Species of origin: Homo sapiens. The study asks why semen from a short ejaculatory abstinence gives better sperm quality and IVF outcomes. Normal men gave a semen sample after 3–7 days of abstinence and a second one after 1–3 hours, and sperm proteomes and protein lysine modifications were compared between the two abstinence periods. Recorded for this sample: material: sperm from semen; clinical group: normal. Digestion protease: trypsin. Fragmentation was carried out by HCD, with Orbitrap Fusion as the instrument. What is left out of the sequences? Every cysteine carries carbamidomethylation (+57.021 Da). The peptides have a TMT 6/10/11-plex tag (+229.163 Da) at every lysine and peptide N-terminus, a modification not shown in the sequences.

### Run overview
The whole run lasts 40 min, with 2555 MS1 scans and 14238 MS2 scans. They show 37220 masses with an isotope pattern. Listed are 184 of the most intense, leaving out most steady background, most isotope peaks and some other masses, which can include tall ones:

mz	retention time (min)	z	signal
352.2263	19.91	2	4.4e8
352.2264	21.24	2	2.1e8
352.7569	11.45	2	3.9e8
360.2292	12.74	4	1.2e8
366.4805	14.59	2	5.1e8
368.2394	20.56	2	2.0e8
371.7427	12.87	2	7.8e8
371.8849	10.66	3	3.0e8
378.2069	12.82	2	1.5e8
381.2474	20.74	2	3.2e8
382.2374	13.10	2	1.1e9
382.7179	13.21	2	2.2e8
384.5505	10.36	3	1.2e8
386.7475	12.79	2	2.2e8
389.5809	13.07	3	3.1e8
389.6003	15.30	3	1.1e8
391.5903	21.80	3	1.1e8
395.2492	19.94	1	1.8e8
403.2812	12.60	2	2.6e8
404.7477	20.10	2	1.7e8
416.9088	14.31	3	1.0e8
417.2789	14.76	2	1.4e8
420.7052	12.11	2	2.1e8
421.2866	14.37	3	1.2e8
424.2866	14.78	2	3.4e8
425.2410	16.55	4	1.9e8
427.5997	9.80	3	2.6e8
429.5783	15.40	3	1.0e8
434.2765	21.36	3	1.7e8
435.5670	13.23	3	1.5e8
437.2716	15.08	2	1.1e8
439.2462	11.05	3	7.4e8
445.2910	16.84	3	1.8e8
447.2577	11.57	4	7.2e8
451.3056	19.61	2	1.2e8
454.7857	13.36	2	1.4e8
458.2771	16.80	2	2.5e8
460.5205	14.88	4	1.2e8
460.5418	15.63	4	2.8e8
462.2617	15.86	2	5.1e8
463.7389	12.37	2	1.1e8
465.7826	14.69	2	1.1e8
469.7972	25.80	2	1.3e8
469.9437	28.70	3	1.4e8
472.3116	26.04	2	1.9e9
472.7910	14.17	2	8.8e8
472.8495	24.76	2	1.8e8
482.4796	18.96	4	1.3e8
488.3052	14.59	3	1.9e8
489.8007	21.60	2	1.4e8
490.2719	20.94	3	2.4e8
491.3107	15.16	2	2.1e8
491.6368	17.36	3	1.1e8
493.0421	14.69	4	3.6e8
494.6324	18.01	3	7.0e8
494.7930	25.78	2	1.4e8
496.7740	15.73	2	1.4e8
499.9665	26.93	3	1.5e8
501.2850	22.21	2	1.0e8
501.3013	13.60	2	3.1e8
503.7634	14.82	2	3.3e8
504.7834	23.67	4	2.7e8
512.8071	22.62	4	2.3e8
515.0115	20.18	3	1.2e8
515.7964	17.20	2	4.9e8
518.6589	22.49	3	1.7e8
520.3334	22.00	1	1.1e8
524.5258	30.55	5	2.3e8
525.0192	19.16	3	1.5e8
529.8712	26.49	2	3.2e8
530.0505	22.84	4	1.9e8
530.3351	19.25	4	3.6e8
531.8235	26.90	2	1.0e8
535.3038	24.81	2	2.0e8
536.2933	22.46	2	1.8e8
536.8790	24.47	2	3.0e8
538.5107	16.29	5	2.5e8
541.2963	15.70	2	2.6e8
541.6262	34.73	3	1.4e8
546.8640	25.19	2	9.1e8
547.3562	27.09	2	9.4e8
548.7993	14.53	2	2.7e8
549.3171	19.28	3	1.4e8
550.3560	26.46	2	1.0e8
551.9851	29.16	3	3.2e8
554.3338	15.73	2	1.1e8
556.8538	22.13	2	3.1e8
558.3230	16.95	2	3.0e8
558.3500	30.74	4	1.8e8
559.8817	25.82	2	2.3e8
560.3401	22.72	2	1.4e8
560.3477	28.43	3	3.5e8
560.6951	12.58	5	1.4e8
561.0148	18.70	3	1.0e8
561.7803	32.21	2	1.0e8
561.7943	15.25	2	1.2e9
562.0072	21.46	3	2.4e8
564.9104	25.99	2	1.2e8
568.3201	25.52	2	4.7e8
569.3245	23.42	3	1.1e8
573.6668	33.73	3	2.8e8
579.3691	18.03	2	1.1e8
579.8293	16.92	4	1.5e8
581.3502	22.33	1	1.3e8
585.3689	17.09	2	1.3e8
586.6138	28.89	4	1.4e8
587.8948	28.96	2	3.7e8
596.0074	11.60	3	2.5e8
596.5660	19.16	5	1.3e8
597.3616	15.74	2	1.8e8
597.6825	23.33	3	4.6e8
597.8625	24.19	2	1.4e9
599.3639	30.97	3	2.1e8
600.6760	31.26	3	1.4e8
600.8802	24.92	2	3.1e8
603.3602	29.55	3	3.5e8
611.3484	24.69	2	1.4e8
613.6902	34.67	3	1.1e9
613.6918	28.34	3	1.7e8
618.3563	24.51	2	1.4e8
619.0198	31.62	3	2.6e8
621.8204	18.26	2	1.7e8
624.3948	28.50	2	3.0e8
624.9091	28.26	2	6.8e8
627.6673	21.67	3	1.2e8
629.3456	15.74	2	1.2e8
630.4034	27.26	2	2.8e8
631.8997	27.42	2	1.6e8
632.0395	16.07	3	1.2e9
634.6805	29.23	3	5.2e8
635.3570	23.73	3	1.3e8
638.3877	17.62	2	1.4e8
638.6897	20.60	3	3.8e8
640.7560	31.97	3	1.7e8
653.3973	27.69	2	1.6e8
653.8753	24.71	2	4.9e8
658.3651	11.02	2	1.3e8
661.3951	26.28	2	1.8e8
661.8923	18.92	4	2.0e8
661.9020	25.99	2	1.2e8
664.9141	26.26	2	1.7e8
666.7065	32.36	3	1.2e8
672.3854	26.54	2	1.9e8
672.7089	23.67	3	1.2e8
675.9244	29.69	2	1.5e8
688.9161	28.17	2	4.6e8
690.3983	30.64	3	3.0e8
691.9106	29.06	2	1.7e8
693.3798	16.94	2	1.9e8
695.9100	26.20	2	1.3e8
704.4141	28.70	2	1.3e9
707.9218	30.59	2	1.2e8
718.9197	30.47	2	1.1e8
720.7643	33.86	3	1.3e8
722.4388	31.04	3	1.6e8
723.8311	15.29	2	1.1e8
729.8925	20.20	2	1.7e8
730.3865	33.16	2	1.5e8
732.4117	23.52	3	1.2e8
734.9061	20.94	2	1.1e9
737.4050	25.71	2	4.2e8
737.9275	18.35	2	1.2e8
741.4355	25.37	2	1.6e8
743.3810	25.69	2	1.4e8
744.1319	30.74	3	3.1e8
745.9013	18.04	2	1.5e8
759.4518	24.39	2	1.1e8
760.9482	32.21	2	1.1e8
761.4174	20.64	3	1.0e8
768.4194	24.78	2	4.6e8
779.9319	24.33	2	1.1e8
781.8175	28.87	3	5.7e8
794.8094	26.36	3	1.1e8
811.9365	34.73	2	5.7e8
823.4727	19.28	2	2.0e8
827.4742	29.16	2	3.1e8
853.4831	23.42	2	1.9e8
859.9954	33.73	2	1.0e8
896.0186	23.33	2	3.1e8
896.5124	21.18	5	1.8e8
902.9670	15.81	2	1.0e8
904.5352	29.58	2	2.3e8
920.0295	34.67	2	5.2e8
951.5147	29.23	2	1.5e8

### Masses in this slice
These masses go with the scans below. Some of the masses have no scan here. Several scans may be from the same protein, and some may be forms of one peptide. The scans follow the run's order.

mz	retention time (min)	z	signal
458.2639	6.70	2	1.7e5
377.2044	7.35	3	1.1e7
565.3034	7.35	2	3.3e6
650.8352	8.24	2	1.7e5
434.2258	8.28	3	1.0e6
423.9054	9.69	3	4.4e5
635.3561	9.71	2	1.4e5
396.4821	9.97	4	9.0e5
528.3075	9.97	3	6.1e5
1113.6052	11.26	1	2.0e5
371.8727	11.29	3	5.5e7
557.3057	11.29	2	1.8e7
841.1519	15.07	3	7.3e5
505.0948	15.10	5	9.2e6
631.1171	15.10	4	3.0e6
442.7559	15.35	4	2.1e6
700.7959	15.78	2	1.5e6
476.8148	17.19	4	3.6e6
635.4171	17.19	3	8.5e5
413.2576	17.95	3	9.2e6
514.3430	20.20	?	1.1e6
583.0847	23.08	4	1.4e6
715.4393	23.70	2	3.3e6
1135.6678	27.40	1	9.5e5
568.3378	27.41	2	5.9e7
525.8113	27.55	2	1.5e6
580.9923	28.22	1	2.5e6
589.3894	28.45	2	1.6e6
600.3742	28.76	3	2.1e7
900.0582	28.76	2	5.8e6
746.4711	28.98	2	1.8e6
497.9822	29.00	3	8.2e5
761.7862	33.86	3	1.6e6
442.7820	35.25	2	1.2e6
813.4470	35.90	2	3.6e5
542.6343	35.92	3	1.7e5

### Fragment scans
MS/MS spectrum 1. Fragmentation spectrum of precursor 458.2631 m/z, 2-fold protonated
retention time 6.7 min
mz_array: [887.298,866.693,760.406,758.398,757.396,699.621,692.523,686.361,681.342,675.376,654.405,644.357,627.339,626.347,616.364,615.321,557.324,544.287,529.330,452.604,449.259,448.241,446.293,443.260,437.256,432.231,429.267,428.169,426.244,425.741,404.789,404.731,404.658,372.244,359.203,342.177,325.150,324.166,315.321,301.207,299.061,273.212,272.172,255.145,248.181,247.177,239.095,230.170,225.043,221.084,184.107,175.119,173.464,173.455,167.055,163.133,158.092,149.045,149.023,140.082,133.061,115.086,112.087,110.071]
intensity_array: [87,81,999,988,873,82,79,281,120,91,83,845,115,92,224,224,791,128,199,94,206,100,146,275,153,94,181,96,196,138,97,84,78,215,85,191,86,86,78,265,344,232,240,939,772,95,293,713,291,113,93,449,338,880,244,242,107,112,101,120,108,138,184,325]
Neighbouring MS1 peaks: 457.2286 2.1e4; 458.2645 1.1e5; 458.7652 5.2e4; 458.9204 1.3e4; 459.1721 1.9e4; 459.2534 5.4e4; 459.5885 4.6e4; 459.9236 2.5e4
Peak assignments: 175.119 = y1 +R; 272.172 = y2 +P; 359.203 = y3 +S; 544.287 = y5 +GQ; 615.321 = y6 +A; 301.207 = b1 +A; 372.244 = b2 +A; 429.267 = b3 +G; 557.324 = b4 +Q; 644.357 = b5 +S; 158.092 = y1-NH3; 255.145 = y2-NH3; 342.177 = y3-NH3; 626.347 = b5-H2O; 273.212 = a1; 529.330 = a4; 616.364 = a5; 449.259 = parent-H2O^2; 112.087 = immonium R-NH3; 230.170 = intact tag
Candidate sequences:
#1 AAGQSPR (99%)
Source protein: Tubulin-folding cofactor B (TBCB, Q99426)

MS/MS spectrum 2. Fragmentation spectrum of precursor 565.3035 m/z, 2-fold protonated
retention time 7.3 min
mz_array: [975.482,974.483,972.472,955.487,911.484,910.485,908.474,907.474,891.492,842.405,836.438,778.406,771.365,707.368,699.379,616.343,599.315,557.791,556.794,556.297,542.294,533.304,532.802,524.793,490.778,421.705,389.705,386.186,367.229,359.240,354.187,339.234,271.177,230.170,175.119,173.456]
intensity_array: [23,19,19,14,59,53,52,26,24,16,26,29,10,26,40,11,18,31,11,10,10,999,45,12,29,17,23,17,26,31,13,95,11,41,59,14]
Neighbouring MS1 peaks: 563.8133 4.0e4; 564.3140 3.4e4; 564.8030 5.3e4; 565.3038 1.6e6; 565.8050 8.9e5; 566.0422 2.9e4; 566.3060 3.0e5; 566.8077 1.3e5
Peak assignments: 175.119 = y1 +R; 359.240 = y3 +AL; 616.343 = y5 +QE; 367.229 = b1 +H; 771.365 = b4 +M(+15.99)QE; 386.186 = b4^2; 842.405 = b5 +A; 421.705 = b5^2; 955.487 = b6 +L; 271.177 = y2-NH3; 599.315 = y5-NH3; 699.379 = y6-CH4SO; 707.368 = b4-CH4SO; 778.406 = b5-CH4SO; 891.492 = b6-CH4SO; 339.234 = a1; 533.304 = parent-CH4SO^2; 556.297 = parent-H2O^2; 556.794 = parent-NH3^2; 230.170 = intact tag
Candidate sequences:
#1 HM(+15.99)QEALR (99%)
Source protein: L-amino-acid oxidase (IL4I1, Q96RQ9)

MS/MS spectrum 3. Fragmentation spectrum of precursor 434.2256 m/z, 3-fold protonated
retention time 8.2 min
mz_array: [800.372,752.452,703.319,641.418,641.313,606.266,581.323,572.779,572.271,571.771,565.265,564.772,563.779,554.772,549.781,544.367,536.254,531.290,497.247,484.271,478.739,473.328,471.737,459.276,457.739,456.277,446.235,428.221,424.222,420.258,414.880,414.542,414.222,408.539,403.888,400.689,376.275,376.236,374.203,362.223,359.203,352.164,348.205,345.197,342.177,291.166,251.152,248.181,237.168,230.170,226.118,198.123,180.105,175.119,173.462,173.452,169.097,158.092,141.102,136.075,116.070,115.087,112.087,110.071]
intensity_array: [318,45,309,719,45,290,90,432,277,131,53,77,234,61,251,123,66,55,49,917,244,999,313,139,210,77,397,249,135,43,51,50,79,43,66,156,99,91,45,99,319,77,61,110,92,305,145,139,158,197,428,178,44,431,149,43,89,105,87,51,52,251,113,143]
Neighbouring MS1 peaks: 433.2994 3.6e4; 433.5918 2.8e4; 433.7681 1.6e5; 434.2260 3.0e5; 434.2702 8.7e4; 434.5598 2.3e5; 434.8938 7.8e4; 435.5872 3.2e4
Peak assignments: 175.119 = y1 +R; 359.203 = y3 +PS; 180.105 = y3^2; 446.235 = y4 +S; 606.266 = y5 +C; 703.319 = y6 +P; 352.164 = y6^2; 800.372 = y7 +P; 400.689 = y7^2; 478.739 = y8^2 +R; 345.197 = b1 +D; 251.152 = b2^2 +R; 348.205 = b4^2 +PP; 428.221 = b5^2 +C; 471.737 = b6^2 +S; 563.779 = b8^2 +PS; 158.092 = y1-NH3; 342.177 = y3-NH3; 484.271 = b2-NH3; 581.323 = b3-NH3; 291.166 = b3-NH3^2; 554.772 = b8-H2O^2; 112.087 = immonium R-NH3; 230.170 = intact tag
Candidate sequences:
#1 DRPPCSPSR (99%)
Source protein: Polypyrimidine tract-binding protein 3 (PTBP3, O95758)

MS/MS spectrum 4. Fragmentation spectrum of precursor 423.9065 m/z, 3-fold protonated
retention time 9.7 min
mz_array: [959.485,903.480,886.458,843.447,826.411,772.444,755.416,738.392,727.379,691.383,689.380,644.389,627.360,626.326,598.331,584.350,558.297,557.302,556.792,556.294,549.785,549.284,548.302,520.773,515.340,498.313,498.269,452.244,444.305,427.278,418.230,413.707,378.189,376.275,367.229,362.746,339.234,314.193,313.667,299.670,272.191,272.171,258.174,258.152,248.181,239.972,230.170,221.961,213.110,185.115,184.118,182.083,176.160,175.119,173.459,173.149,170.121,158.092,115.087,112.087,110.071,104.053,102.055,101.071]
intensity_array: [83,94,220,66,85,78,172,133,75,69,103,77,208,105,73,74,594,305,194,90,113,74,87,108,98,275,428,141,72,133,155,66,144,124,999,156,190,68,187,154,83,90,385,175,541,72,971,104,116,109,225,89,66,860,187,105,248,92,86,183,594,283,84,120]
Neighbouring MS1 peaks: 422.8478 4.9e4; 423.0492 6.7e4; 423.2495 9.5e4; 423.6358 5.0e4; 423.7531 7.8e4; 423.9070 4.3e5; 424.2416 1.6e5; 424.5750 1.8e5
Peak assignments: 175.119 = y1 +R; 444.305 = y3 +LR; 515.340 = y4 +A; 258.174 = y4^2; 644.389 = y5 +E; 772.444 = y6 +Q; 258.152 = y6^3; 903.480 = y7 +M; 452.244 = y7^2; 367.229 = b1 +H; 184.118 = b1^2; 498.269 = b2 +M; 626.326 = b3 +Q; 313.667 = b3^2; 378.189 = b4^2 +E; 826.411 = b5 +A; 413.707 = b5^2; 548.302 = b7^2 +LR; 158.092 = y1-NH3; 314.193 = y2-NH3; 427.278 = y3-NH3; 498.313 = y4-NH3; 627.360 = y5-NH3; 755.416 = y6-NH3; 886.458 = y7-NH3; 339.234 = a1; 598.331 = a3; 418.230 = parent-NH3^3; 101.071 = immonium Q; 102.055 = immonium E; 104.053 = immonium M; 110.071 = immonium H; 112.087 = immonium R-NH3; 230.170 = intact tag
Candidate sequences:
#1 HMQEALRR (99%)
Source protein: L-amino-acid oxidase (IL4I1, Q96RQ9)

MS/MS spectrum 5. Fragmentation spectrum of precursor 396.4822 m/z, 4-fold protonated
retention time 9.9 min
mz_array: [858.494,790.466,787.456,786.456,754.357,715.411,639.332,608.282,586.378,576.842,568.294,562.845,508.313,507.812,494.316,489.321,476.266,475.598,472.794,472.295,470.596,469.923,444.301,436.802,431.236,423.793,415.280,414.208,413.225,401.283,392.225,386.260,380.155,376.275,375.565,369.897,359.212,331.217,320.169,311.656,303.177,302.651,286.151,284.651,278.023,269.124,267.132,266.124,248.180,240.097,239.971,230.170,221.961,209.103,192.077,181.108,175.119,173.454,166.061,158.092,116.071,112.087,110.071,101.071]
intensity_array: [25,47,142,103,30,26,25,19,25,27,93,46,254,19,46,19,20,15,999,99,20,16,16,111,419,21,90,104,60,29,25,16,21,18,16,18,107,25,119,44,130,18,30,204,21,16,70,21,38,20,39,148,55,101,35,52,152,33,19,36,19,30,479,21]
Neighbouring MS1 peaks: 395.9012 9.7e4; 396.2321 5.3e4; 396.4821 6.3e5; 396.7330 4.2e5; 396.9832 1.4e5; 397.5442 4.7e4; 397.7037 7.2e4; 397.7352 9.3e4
Peak assignments: 175.119 = y1 +R; 303.177 = y2 +Q; 431.236 = y3 +Q; 568.294 = y4 +H; 284.651 = y4^2; 639.332 = y5 +A; 320.169 = y5^2; 754.357 = y6 +D; 359.212 = b1 +E; 472.295 = b2 +L; 415.280 = b3^2 +K; 472.794 = b4^2 +D; 508.313 = b5^2 +A; 576.842 = b6^2 +H; 158.092 = y1-NH3; 286.151 = y2-NH3; 413.225 = y3-H2O; 414.208 = y3-NH3; 311.656 = y5-NH3^2; 331.217 = a1; 444.301 = a2; 392.225 = parent-NH3^4; 181.108 = internal AH-CO; 209.103 = internal AH; 266.124 = internal HQ; 586.378 = internal LKD; 101.071 = immonium Q; 110.071 = immonium H; 112.087 = immonium R-NH3; 230.170 = intact tag
Candidate sequences:
#1 ELKDAHQQR (99%)
Source protein: Serine/threonine-protein kinase MRCK beta (CDC42BPB, Q9Y5S2)

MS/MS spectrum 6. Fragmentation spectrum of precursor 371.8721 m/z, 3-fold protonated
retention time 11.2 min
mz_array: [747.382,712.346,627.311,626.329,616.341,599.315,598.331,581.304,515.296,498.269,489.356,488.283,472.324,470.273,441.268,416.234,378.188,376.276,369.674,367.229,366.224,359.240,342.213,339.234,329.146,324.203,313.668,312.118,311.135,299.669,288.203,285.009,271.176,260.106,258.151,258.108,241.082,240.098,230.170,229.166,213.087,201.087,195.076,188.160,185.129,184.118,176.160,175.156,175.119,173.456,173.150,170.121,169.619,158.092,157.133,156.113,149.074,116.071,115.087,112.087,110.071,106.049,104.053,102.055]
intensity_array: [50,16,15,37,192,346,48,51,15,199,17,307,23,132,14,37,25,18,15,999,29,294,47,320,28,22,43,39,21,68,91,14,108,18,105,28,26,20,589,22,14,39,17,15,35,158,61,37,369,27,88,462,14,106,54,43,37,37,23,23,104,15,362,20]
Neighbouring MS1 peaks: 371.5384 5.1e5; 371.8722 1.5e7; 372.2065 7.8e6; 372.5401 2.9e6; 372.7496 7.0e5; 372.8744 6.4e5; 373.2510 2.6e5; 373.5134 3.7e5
Relative to scan 2, the neutral mass is about 16.00 Da lighter. Recurring here: scan 2's b1, y1, y3 and y5. Shifted by that mass, divided by the ion's charge: that scan's b4^2 to 378.188.
Peak assignments: 175.119 = y1 +R; 288.203 = y2 +L; 359.240 = y3 +A; 488.283 = y4 +E; 616.341 = y5 +Q; 747.382 = y6 +M; 367.229 = b1 +H; 184.118 = b1^2; 498.269 = b2 +M; 626.329 = b3 +Q; 313.668 = b3^2; 378.188 = b4^2 +E; 158.092 = y1-NH3; 271.176 = y2-NH3; 342.213 = y3-NH3; 599.315 = y5-NH3; 299.669 = y5-H2O^2; 369.674 = b4-NH3^2; 339.234 = a1; 470.273 = a2; 598.331 = a3; 157.133 = internal AL-CO; 185.129 = internal AL; 201.087 = internal EA; 240.098 = internal QE-H2O; 258.108 = internal QE; 260.106 = internal MQ; 311.135 = internal QEA-H2O; 329.146 = internal QEA; 102.055 = immonium E; 104.053 = immonium M; 110.071 = immonium H; 112.087 = immonium R-NH3; 230.170 = intact tag
Candidate sequences:
#1 HMQEALR (99%)
Source protein: L-amino-acid oxidase (IL4I1, Q96RQ9)

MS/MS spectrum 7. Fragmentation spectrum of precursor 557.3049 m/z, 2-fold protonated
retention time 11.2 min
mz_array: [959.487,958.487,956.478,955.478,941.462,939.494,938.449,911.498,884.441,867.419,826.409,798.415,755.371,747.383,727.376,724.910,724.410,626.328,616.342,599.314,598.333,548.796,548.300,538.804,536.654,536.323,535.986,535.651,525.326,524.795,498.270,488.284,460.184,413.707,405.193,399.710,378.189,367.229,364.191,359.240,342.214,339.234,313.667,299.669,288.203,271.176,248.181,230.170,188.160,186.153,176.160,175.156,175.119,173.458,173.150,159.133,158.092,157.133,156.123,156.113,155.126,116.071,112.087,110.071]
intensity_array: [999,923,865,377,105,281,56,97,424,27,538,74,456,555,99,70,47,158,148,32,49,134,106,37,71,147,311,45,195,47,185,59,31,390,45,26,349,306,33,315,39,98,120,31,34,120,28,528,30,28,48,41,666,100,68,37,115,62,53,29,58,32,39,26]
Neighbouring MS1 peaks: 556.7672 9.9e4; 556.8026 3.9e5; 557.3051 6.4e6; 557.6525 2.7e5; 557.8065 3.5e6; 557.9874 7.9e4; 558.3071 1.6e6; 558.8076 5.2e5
Same neutral mass as scan 6, at another charge and at about the same time. The peaks in common include scan 6's b3, b4^2, y1, y2, y3, y4, y5 and y6.
Peak assignments: 175.119 = y1 +R; 288.203 = y2 +L; 359.240 = y3 +A; 488.284 = y4 +E; 616.342 = y5 +Q; 747.383 = y6 +M; 367.229 = b1 +H; 498.270 = b2 +M; 626.328 = b3 +Q; 755.371 = b4 +E; 378.189 = b4^2; 826.409 = b5 +A; 413.707 = b5^2; 939.494 = b6 +L; 158.092 = y1-NH3; 271.176 = y2-NH3; 342.214 = y3-NH3; 599.314 = y5-NH3; 299.669 = y5-H2O^2; 405.193 = b5-NH3^2; 339.234 = a1; 598.333 = a3; 727.376 = a4; 798.415 = a5; 911.498 = a6; 548.300 = parent-H2O^2; 548.796 = parent-NH3^2; 460.184 = internal MQEA; 110.071 = immonium H; 112.087 = immonium R-NH3; 230.170 = intact tag
Candidate sequences:
#1 HMQEALR (99%)
Source protein: L-amino-acid oxidase (IL4I1, Q96RQ9)

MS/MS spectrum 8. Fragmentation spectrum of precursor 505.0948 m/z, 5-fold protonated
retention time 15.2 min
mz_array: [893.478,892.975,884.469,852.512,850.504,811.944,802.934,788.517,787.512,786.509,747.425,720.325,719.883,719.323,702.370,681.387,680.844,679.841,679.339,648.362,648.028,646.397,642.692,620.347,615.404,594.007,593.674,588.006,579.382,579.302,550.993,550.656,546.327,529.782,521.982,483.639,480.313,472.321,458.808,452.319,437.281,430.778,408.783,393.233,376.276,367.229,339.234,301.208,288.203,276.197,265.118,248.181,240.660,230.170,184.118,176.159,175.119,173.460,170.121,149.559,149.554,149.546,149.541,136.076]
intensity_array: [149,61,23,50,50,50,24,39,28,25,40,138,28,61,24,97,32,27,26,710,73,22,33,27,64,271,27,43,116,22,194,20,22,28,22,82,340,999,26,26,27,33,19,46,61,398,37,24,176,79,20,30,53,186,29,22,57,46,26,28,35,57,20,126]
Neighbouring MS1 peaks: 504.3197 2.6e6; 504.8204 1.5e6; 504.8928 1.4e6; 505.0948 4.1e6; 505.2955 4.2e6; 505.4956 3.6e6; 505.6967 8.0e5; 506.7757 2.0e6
Peak assignments: 376.276 = y1 +K; 620.347 = y3 +DE; 546.327 = y5^2 +NK; 483.639 = y6^3 +K; 521.982 = y7^3 +D; 550.993 = y8^3 +S; 594.007 = y9^3 +E; 648.362 = y10^3 +Y; 681.387 = y11^3 +V; 367.229 = b1 +H; 184.118 = b1^2; 480.313 = b2 +L; 240.660 = b2^2; 579.382 = b3 +V; 339.234 = a1; 452.319 = a2; 136.076 = immonium Y; 230.170 = intact tag
Candidate sequences:
#1 HLVYESDKNKDEK (99%)
Source protein: Reticulocalbin-1 (RCN1, Q15293)

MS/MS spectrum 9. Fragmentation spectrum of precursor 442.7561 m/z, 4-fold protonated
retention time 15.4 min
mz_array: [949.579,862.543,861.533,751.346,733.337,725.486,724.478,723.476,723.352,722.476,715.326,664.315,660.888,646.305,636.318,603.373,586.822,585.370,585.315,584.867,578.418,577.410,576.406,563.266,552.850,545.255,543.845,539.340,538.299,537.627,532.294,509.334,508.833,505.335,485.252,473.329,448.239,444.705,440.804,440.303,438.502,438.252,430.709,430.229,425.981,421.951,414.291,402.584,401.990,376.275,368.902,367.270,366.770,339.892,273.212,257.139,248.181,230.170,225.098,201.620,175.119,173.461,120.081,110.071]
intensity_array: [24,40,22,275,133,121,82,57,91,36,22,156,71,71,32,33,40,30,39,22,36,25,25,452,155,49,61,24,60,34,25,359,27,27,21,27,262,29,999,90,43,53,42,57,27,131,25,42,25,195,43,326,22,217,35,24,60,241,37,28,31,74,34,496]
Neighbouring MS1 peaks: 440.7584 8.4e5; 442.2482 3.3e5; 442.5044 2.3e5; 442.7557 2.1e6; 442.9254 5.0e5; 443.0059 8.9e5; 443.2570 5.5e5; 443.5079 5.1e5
Peak assignments: 376.275 = y1 +K; 367.270 = y2^2 +K; 440.804 = y3^2 +F; 509.334 = y4^2 +H; 339.892 = y4^3; 552.850 = y5^2 +S; 368.902 = y5^3; 603.373 = y6^2 +T; 402.584 = y6^3; 660.888 = y7^2 +D; 448.239 = b1 +W(+31.99); 563.266 = b2 +D; 664.315 = b3 +T; 751.346 = b4 +S; 444.705 = b5^2 +H; 543.845 = y5-H2O^2; 545.255 = b2-H2O; 646.305 = b3-H2O; 733.337 = b4-H2O; 636.318 = a3; 723.352 = a4; 438.252 = parent-H2O^4; 438.502 = parent-NH3^4; 225.098 = internal SH; 505.335 = internal FK; 110.071 = immonium H; 120.081 = immonium F; 230.170 = intact tag
Candidate sequences:
#1 W(+31.99)DTSHFKK (90%)
Source protein: Isoform 4 of Sperm microtubule inner protein 6 (SPMIP6, Q8NCR6-4) (or a close relative)

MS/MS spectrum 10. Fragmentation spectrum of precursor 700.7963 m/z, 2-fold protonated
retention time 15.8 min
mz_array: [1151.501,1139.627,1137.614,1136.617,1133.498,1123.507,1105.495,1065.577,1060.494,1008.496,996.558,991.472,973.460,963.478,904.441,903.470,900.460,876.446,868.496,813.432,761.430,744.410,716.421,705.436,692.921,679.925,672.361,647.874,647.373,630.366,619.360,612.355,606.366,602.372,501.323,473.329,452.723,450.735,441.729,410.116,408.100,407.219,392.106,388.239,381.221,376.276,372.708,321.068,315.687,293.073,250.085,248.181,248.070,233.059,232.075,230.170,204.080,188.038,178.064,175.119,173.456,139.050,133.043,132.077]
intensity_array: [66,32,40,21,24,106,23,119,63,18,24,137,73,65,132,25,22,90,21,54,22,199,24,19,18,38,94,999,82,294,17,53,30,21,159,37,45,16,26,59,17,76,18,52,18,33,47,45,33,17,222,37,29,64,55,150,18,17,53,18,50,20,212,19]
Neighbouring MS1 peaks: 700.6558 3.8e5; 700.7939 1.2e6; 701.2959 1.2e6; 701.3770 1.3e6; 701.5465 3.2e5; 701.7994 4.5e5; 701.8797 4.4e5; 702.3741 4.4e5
Peak assignments: 250.085 = y2 +CA; 410.116 = y3 +C; 388.239 = b2 +GT; 501.323 = b3 +L; 630.366 = b4 +E; 744.410 = b5 +N; 904.441 = b6 +C; 991.472 = b7 +S; 1151.501 = b8 +C; 232.075 = y2-H2O; 392.106 = y3-H2O; 612.355 = b4-H2O; 973.460 = b7-H2O; 1133.498 = b8-H2O; 473.329 = a3; 602.372 = a4; 876.446 = a6; 963.478 = a7; 1123.507 = a8; 408.100 = internal CSC; 133.043 = immonium C(cam); 230.170 = intact tag
Candidate sequences:
#1 GTLENCSCCA (99%)
Source protein: Metallothionein-1M (MT1M, Q8N339)

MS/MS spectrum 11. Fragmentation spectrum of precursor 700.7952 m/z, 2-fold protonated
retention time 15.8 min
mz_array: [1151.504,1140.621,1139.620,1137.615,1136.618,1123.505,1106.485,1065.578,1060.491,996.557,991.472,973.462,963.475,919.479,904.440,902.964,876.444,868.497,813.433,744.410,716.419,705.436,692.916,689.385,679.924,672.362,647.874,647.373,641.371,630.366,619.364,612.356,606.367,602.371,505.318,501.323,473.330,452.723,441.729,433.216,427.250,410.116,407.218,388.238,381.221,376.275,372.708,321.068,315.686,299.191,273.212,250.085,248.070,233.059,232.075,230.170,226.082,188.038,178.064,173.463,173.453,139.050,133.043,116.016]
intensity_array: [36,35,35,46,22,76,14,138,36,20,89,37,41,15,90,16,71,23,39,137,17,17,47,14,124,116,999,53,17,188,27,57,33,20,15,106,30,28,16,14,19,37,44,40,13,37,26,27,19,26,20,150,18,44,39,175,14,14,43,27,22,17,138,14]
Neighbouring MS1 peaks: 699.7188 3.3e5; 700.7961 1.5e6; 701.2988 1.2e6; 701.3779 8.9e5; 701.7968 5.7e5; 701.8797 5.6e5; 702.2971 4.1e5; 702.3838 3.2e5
The same precursor as scan 10 and at about the same time. Recurring here: that scan's b3, b4, b5, b6, b7, b8, y2 and y3.
Peak assignments: 250.085 = y2 +CA; 410.116 = y3 +C; 388.238 = b2 +GT; 501.323 = b3 +L; 630.366 = b4 +E; 744.410 = b5 +N; 904.440 = b6 +C; 991.472 = b7 +S; 1151.504 = b8 +C; 232.075 = y2-H2O; 612.356 = b4-H2O; 973.462 = b7-H2O; 473.330 = a3; 602.371 = a4; 716.419 = a5; 876.444 = a6; 963.475 = a7; 1123.505 = a8; 133.043 = immonium C(cam); 230.170 = intact tag
Candidate sequences:
#1 GTLENCSCCA (99%)
Source protein: Metallothionein-1M (MT1M, Q8N339)

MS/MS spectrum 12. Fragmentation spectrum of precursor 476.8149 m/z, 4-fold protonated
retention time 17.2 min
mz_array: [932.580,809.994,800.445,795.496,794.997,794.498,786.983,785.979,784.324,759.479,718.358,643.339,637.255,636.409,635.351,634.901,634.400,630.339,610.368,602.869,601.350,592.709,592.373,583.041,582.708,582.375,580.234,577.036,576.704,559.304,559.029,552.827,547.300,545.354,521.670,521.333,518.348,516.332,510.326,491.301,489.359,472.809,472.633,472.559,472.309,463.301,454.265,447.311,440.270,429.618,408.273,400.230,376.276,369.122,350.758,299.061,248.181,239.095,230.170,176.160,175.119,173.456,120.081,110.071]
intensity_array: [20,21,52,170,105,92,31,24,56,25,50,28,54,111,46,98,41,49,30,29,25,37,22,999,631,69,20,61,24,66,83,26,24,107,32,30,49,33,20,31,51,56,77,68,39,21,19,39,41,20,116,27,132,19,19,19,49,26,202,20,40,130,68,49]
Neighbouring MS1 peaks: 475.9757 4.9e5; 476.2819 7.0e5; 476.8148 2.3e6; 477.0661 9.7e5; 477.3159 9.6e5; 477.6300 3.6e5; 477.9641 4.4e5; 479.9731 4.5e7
Peak assignments: 376.276 = y1 +K; 489.359 = y2 +L; 545.354 = y5^2 +KNE; 602.869 = y6^2 +D; 521.333 = y7^3 +K; 350.758 = b2^2 +IK; 408.273 = b3^2 +D; 429.618 = b5^3 +KN; 472.633 = b6^3 +E; 510.326 = b7^3 +L; 472.309 = parent-H2O^4; 472.559 = parent-NH3^4; 230.170 = intact tag; 472.809 = parent-NH3^4 isotope; 521.670 = y7^3 isotope
Candidate sequences:
#1 IKDKNELK (85%)
#2 other (15%)
Source protein: Unconventional myosin-Ib (MYO1B, O43795)

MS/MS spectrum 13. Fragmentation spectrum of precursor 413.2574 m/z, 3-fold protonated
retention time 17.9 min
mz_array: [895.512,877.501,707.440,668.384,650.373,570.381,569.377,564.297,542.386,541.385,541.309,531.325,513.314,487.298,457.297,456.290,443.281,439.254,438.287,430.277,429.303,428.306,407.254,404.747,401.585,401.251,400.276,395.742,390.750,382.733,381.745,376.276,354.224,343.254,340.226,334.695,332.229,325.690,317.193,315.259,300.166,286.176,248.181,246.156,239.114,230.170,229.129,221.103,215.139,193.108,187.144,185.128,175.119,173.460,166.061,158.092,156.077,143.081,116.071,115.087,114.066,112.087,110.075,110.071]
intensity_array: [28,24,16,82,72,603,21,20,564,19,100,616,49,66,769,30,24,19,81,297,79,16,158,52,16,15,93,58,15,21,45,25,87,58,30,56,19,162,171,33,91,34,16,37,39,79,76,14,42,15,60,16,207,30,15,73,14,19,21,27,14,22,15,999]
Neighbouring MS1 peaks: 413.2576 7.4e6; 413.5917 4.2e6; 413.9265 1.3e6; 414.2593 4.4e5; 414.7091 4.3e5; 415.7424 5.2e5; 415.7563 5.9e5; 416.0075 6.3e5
Peak assignments: 175.119 = y1 +R; 246.156 = y2 +A; 317.193 = y3 +A; 430.277 = y4 +I; 531.325 = y5 +T; 668.384 = y6 +H; 334.695 = y6^2; 895.512 = y9 +GGI; 343.254 = b1 +L; 400.276 = b2 +G; 457.297 = b3 +G; 570.381 = b4 +I; 707.440 = b5 +H; 354.224 = b5^2; 404.747 = b6^2 +T; 158.092 = y1-NH3; 229.129 = y2-NH3; 300.166 = y3-NH3; 513.314 = y5-H2O; 650.373 = y6-H2O; 325.690 = y6-H2O^2; 877.501 = y9-H2O; 439.254 = y9-H2O^2; 395.742 = b6-H2O^2; 315.259 = a1; 429.303 = a3; 542.386 = a4; 407.254 = parent-H2O^3; 115.087 = internal AA-CO; 143.081 = internal AA; 185.128 = internal IA; 187.144 = internal TI-CO; 215.139 = internal TI; 221.103 = internal HT-H2O; 239.114 = internal HT; 286.176 = internal TIA; 110.071 = immonium H; 112.087 = immonium R-NH3; 230.170 = intact tag
Candidate sequences:
#1 LGGIHTIAAR (99%)
Source protein: Uncharacterized protein C10orf120 (C10orf120, Q5SQS8)

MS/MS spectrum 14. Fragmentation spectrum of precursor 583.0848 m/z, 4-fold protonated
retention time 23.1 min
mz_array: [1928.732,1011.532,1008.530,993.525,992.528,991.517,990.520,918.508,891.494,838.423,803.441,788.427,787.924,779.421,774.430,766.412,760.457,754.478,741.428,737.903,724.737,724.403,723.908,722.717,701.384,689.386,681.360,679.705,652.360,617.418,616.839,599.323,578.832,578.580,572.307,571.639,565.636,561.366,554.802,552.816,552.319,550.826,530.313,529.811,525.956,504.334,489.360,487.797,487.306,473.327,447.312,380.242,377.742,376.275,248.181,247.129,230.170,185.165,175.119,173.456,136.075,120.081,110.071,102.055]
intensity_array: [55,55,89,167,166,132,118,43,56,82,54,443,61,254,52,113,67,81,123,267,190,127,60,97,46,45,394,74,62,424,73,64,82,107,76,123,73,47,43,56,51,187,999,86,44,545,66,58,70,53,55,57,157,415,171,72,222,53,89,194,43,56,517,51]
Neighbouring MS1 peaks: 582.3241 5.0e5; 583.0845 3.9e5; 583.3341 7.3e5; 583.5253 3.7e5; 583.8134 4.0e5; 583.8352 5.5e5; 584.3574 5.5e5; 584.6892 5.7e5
Peak assignments: 376.275 = y1 +K; 504.334 = y2 +Q; 617.418 = y3 +L; 754.478 = y4 +H; 377.742 = y4^2; 487.797 = b4^2; 552.319 = b5^2 +E; 616.839 = b6^2 +E; 681.360 = b7^2 +E; 737.903 = b8^2 +L; 788.427 = b9^2 +T; 571.639 = b10^3 +H; 487.306 = y2-NH3; 779.421 = b9-H2O^2; 578.580 = parent-H2O^4; 578.832 = parent-NH3^4; 102.055 = immonium E; 110.071 = immonium H; 230.170 = intact tag; 552.816 = b5^2 isotope
Candidate sequences:
#1 CKQVEEELTHLQK (99%)
Source protein: Isoform 2 of Tropomyosin alpha-4 chain (TPM4, P67936-2)

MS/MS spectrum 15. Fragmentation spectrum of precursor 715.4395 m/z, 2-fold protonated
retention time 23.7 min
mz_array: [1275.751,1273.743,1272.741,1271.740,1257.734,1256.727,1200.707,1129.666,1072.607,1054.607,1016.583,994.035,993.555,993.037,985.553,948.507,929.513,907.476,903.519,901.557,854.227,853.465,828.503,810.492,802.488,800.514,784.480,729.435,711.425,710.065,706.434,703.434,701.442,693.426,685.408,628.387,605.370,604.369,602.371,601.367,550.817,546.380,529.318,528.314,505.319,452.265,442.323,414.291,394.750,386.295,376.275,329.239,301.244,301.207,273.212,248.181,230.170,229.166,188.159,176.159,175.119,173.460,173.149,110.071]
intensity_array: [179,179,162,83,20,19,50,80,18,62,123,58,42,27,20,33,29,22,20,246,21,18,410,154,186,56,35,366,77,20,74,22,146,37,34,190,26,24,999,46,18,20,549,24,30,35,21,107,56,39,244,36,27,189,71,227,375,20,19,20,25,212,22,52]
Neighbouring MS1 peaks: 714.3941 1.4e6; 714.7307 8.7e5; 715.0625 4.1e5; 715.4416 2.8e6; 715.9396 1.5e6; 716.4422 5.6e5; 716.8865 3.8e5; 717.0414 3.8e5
Peak assignments: 376.275 = y1 +K; 505.319 = y2 +E; 602.371 = y3 +P; 701.442 = y4 +V; 802.488 = y5 +T; 901.557 = y6 +V; 1016.583 = y7 +D; 1129.666 = y8 +L; 301.207 = b1 +A; 414.291 = b2 +L; 529.318 = b3 +D; 628.387 = b4 +V; 729.435 = b5 +T; 828.503 = b6 +V; 1054.607 = b8 +PE; 784.480 = y5-H2O; 711.425 = b5-H2O; 810.492 = b6-H2O; 273.212 = a1; 386.295 = a2; 706.434 = parent-H2O^2; 230.170 = intact tag
Candidate sequences:
#1 ALDVTVPEK (99%)
Source protein: FSD1-like protein (FSD1L, Q9BXM9)

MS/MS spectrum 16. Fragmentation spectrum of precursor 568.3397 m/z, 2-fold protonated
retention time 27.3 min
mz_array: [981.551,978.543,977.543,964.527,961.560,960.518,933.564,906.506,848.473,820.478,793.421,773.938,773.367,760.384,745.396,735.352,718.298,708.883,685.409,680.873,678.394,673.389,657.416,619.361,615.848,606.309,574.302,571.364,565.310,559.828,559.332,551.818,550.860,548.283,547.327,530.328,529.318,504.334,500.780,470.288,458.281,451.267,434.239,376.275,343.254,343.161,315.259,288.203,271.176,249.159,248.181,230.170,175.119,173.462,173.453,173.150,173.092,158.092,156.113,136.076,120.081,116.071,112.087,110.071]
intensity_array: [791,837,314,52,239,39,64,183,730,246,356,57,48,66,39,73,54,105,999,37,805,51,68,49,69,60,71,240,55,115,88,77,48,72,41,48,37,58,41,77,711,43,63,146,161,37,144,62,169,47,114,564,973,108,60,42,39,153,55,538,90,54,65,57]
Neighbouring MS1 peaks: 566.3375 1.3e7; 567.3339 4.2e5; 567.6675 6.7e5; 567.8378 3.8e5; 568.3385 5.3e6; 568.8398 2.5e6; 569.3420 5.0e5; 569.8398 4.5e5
Peak assignments: 175.119 = y1 +R; 288.203 = y2 +L; 451.267 = y3 +Y; 565.310 = y4 +N; 678.394 = y5 +L; 793.421 = y6 +D; 343.254 = b1 +I; 458.281 = b2 +D; 571.364 = b3 +L; 685.409 = b4 +N; 848.473 = b5 +Y; 961.560 = b6 +L; 158.092 = y1-NH3; 271.176 = y2-NH3; 434.239 = y3-NH3; 548.283 = y4-NH3; 315.259 = a1; 657.416 = a4; 820.478 = a5; 933.564 = a6; 559.332 = parent-H2O^2; 559.828 = parent-NH3^2; 343.161 = internal DLN; 112.087 = immonium R-NH3; 136.076 = immonium Y; 230.170 = intact tag
Candidate sequences:
#1 IDLNYLR (99%)
Source protein: Deaminated glutathione amidase (NIT1, Q86X76)

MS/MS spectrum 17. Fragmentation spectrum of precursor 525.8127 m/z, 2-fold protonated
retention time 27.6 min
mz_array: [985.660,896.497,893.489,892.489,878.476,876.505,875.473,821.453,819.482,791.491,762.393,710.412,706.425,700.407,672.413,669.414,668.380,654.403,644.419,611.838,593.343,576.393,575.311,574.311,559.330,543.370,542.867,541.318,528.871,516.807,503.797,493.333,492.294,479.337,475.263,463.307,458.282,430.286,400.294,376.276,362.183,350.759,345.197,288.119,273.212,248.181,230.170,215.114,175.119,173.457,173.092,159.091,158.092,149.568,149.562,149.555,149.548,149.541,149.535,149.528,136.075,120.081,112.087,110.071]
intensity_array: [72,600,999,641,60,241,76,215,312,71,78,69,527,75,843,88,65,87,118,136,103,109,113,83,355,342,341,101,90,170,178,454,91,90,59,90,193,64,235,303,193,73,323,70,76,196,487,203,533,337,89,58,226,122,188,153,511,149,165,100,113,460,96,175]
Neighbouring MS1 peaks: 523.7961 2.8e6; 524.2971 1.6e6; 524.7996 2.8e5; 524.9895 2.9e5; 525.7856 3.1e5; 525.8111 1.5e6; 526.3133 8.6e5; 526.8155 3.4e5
Peak assignments: 175.119 = y1 +R; 492.294 = y4 +LFG; 593.343 = y5 +T; 706.425 = y6 +L; 345.197 = b1 +D; 458.282 = b2 +L; 559.330 = b3 +T; 672.413 = b4 +L; 819.482 = b5 +F; 876.505 = b6 +G; 158.092 = y1-NH3; 215.114 = y2-NH3; 362.183 = y3-NH3; 475.263 = y4-NH3; 541.318 = b3-H2O; 654.403 = b4-H2O; 430.286 = a2; 644.419 = a4; 791.491 = a5; 516.807 = parent-H2O^2; 112.087 = immonium R-NH3; 120.081 = immonium F; 230.170 = intact tag
Candidate sequences:
#1 DLTLFGR (99%)
Source protein: Pantothenate kinase 3 (PANK3, Q9H999)

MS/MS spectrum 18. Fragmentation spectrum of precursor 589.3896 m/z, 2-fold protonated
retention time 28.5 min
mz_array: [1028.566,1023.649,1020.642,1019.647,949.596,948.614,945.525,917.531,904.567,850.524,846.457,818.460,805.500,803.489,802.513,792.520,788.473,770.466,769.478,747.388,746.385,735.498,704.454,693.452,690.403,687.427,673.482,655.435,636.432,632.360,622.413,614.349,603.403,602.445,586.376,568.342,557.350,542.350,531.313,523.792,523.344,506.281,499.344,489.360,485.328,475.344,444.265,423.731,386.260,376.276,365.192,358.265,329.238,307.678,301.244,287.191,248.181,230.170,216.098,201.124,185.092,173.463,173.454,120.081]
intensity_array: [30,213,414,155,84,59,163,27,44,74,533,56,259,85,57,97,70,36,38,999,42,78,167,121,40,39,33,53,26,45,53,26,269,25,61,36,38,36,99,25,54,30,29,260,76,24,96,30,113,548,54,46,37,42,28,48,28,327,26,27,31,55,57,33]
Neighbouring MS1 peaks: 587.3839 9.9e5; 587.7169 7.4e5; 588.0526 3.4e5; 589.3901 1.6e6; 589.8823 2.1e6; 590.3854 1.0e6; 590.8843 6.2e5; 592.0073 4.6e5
Peak assignments: 376.276 = y1 +K; 523.344 = y2 +F; 636.432 = y3 +L; 693.452 = y4 +G; 792.520 = y5 +V; 287.191 = b1 +G; 386.260 = b2 +V; 485.328 = b3 +V; 542.350 = b4 +G; 655.435 = b5 +L; 358.265 = a2; 120.081 = immonium F; 230.170 = intact tag
Candidate sequences:
#1 GVVGLFK (99%)
Source protein: Myotubularin-related protein 5 (SBF1, O95248) (or a close relative)

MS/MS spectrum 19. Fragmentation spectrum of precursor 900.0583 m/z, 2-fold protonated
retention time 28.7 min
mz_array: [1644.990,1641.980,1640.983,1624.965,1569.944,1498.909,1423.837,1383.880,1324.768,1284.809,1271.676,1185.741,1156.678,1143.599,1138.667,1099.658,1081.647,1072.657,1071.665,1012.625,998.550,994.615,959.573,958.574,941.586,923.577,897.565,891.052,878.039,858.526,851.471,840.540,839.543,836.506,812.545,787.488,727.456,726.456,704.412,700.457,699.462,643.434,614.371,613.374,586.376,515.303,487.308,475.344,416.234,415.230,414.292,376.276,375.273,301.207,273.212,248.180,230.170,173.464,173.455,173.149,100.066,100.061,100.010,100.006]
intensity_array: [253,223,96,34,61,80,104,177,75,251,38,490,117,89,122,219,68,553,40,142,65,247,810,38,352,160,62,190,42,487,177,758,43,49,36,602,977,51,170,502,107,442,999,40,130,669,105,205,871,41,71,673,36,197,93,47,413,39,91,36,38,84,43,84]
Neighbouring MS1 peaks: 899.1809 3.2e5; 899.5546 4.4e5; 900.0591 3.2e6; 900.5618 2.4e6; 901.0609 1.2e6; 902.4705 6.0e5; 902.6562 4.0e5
Peak assignments: 376.276 = y1 +K; 475.344 = y2 +V; 643.434 = y4 +PA; 700.457 = y5 +G; 787.488 = y6 +S; 858.526 = y7 +A; 959.573 = y8 +T; 1072.657 = y9 +L; 1185.741 = y10 +L; 1284.809 = y11 +V; 1383.880 = y12 +V; 1498.909 = y13 +D; 301.207 = b1 +A; 416.234 = b2 +D; 515.303 = b3 +V; 614.371 = b4 +V; 727.456 = b5 +L; 840.540 = b6 +L; 941.586 = b7 +T; 1012.625 = b8 +A; 1099.658 = b9 +S; 1156.678 = b10 +G; 1324.768 = b12 +PA; 1423.837 = b13 +V; 923.577 = b7-H2O; 994.615 = b8-H2O; 1081.647 = b9-H2O; 1138.667 = b10-H2O; 273.212 = a1; 487.308 = a3; 586.376 = a4; 699.462 = a5; 812.545 = a6; 1071.665 = a9; 891.052 = parent-H2O^2; 230.170 = intact tag
Candidate sequences:
#1 ADVVLLTASGPAVK (99%)
Source protein: L-amino-acid oxidase (IL4I1, Q96RQ9)

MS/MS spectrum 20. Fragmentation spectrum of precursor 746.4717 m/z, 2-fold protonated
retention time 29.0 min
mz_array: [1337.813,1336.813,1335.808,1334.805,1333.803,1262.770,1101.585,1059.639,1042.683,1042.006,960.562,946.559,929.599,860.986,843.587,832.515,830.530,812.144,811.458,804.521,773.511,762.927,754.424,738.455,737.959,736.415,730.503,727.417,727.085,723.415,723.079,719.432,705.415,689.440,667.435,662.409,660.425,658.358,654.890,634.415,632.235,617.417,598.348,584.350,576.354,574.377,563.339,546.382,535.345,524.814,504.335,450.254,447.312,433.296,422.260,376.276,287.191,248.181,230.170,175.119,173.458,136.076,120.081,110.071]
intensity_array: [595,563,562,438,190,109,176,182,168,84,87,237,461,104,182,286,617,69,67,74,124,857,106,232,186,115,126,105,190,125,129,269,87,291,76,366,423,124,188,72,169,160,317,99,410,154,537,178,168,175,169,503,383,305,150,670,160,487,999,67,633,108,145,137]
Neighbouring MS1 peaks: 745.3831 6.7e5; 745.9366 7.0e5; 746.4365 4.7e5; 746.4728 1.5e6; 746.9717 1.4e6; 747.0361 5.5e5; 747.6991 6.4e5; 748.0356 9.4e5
Peak assignments: 376.276 = y1 +K; 433.296 = y2 +G; 546.382 = y3 +L; 660.425 = y4 +N; 773.511 = y5 +I; 830.530 = y6 +G; 929.599 = y7 +V; 1042.683 = y8 +I; 287.191 = b1 +G; 450.254 = b2 +Y; 563.339 = b3 +I; 662.409 = b4 +V; 719.432 = b5 +G; 832.515 = b6 +I; 946.559 = b7 +N; 1059.639 = b8 +L; 422.260 = a2; 535.345 = a3; 634.415 = a4; 804.521 = a6; 737.959 = parent-NH3^2; 136.076 = immonium Y; 230.170 = intact tag; 738.455 = parent-NH3^2 isotope
Candidate sequences:
#1 GYIVGINLGK (99%)
Source protein: Testis-specific serine/threonine-protein kinase 2 (TSSK2, Q96PF2)

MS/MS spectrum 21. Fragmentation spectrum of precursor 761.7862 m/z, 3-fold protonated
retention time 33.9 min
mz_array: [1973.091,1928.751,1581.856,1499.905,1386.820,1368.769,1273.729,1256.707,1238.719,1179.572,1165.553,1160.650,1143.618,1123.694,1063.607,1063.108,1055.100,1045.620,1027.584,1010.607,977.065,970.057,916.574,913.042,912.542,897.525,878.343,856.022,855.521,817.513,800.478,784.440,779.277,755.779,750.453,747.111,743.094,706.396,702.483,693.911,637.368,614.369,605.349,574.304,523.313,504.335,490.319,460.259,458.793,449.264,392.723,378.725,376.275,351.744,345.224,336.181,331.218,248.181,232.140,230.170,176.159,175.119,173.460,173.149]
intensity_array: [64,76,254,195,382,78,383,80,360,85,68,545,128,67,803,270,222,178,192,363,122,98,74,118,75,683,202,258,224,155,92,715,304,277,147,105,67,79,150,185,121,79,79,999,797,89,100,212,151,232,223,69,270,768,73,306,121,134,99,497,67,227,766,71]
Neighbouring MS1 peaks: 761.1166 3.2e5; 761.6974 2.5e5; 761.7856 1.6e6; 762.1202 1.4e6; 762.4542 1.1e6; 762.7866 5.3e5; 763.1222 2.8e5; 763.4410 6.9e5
Peak assignments: 175.119 = y1 +R; 232.140 = y2 +G; 345.224 = y3 +I; 702.483 = y4 +K; 351.744 = y4^2; 817.513 = y5 +D; 916.574 = y6 +V; 458.793 = y6^2; 1045.620 = y7 +E; 523.313 = y7^2; 1160.650 = y8 +D; 1273.729 = y9 +I; 637.368 = y9^2; 1386.820 = y10 +L; 693.911 = y10^2; 1499.905 = y11 +I; 750.453 = y11^2; 855.521 = y13^2 +PL; 912.542 = y14^2 +N; 977.065 = y15^2 +E; 331.218 = b1 +T; 460.259 = b2 +E; 574.304 = b3 +N; 784.440 = b5 +PL; 897.525 = b6 +I; 1010.607 = b7 +L; 1123.694 = b8 +I; 1238.719 = b9 +D; 1581.856 = b12 +EVD; 970.057 = b13^2 +K; 800.478 = y5-NH3; 1143.618 = y8-NH3; 1256.707 = y9-NH3; 755.779 = parent-H2O^3; 230.170 = intact tag; 856.022 = y13^2 isotope; 913.042 = y14^2 isotope
Candidate sequences:
#1 TENPLILIDEVDKIGR (99%)
Source protein: Lon protease homolog, mitochondrial (LONP1, P36776)

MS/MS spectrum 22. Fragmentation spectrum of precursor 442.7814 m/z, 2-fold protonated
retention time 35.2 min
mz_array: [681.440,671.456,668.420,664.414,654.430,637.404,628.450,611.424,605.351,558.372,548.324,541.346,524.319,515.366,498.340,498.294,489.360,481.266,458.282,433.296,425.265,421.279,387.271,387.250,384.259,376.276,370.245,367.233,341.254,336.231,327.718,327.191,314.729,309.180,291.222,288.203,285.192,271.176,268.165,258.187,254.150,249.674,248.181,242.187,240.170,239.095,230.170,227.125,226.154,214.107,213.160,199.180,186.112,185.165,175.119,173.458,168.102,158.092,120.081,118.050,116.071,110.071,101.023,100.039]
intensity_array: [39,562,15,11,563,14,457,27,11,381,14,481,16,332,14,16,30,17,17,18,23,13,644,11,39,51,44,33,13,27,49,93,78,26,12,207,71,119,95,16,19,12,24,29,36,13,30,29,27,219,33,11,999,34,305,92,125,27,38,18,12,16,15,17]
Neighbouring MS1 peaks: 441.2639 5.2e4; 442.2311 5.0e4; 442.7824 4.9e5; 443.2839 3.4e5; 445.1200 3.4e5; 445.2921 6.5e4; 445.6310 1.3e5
Peak assignments: none
Candidate sequences: none found

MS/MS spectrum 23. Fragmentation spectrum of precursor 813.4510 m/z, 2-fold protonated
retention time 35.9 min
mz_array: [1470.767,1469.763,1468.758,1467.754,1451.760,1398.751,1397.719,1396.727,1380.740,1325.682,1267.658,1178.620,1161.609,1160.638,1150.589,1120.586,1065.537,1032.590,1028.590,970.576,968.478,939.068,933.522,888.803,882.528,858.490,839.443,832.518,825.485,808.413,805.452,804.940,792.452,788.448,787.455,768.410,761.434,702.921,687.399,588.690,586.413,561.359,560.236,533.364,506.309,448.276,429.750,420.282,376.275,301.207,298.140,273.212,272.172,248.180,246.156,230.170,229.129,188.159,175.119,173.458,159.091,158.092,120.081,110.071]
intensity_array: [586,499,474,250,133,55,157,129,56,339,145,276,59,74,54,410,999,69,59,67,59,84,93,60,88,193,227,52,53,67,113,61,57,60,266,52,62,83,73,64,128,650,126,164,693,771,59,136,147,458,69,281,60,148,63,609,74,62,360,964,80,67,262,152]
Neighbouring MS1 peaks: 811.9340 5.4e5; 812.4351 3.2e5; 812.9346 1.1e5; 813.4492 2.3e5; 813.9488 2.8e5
Peak assignments: 175.119 = y1 +R; 246.156 = y2 +A; 506.309 = y4 +FI; 768.410 = y6 +FD; 839.443 = y7 +A; 968.478 = y8 +E; 1065.537 = y9 +P; 1178.620 = y10 +L; 1325.682 = y11 +F; 301.207 = b1 +A; 448.276 = b2 +F; 561.359 = b3 +L; 787.455 = b5 +PE; 858.490 = b6 +A; 1120.586 = b8 +FD; 1267.658 = b9 +F; 1380.740 = b10 +I; 158.092 = y1-NH3; 229.129 = y2-NH3; 273.212 = a1; 420.282 = a2; 533.364 = a3; 804.940 = parent-NH3^2; 298.140 = internal PEA; 560.236 = internal PEAFD; 120.081 = immonium F; 230.170 = intact tag
Candidate sequences:
#1 AFLPEAFDFIAR (99%)
Source protein: Deaminated glutathione amidase (NIT1, Q86X76)

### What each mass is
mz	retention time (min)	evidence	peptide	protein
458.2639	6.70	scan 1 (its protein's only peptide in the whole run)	AAGQSPR	TBCB (rests on one peptide)
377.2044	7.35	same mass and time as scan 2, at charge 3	HM(+15.99)QEALR	IL4I1
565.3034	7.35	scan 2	HM(+15.99)QEALR	IL4I1
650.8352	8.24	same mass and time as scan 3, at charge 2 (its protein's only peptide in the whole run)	DRPPCSPSR	PTBP3 (rests on one peptide)
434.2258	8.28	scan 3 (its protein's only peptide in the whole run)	DRPPCSPSR	PTBP3 (rests on one peptide)
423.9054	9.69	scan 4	HMQEALRR	IL4I1
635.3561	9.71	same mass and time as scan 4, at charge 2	HMQEALRR	IL4I1
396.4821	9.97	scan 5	ELKDAHQQR	CDC42BPB
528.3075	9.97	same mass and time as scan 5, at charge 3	ELKDAHQQR	CDC42BPB
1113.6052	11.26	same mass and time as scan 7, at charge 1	HMQEALR	IL4I1
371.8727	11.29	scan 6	HMQEALR	IL4I1
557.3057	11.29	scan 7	HMQEALR	IL4I1
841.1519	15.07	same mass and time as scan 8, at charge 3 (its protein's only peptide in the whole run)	HLVYESDKNKDEK	RCN1 (rests on one peptide)
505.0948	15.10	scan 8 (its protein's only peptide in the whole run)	HLVYESDKNKDEK	RCN1 (rests on one peptide)
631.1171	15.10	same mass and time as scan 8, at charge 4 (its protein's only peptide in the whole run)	HLVYESDKNKDEK	RCN1 (rests on one peptide)
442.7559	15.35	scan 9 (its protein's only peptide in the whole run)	W(+31.99)DTSHFKK	SPMIP6 (or a close relative) (rests on one peptide)
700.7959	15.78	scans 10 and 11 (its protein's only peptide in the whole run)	GTLENCSCCA	MT1M (rests on one peptide)
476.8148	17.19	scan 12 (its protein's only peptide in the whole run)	IKDKNELK	MYO1B (rests on one peptide)
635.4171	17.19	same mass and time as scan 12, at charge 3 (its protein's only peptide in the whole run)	IKDKNELK	MYO1B (rests on one peptide)
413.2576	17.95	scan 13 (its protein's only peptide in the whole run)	LGGIHTIAAR	C10orf120 (rests on one peptide)
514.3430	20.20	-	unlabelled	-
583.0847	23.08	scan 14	CKQVEEELTHLQK	TPM4
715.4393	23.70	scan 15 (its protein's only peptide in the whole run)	ALDVTVPEK	FSD1L (rests on one peptide)
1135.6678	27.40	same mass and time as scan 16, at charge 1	IDLNYLR	NIT1
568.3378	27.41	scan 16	IDLNYLR	NIT1
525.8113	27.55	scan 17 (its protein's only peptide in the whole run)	DLTLFGR	PANK3 (rests on one peptide)
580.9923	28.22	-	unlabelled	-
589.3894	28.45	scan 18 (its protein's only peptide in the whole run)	GVVGLFK	SBF1 (or a close relative) (rests on one peptide)
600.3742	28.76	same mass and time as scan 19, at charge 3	ADVVLLTASGPAVK	IL4I1
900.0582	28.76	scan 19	ADVVLLTASGPAVK	IL4I1
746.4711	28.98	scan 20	GYIVGINLGK	TSSK2
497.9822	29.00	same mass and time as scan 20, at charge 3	GYIVGINLGK	TSSK2
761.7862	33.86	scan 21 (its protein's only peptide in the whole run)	TENPLILIDEVDKIGR	LONP1 (rests on one peptide)
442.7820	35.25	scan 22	unlabelled	-
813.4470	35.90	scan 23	AFLPEAFDFIAR	NIT1
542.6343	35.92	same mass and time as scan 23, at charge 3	AFLPEAFDFIAR	NIT1

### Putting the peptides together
- Scans 2, 4, 6, 7 and 19: 3 peptides of L-amino-acid oxidase (IL4I1, Q96RQ9). These scans cover residues 315-328 and 339-346 of its 567 residues.
- Scans 16 and 23: 2 peptides of Deaminated glutathione amidase (NIT1, Q86X76). These scans cover residues 82-93 and 296-302 of its 327 residues.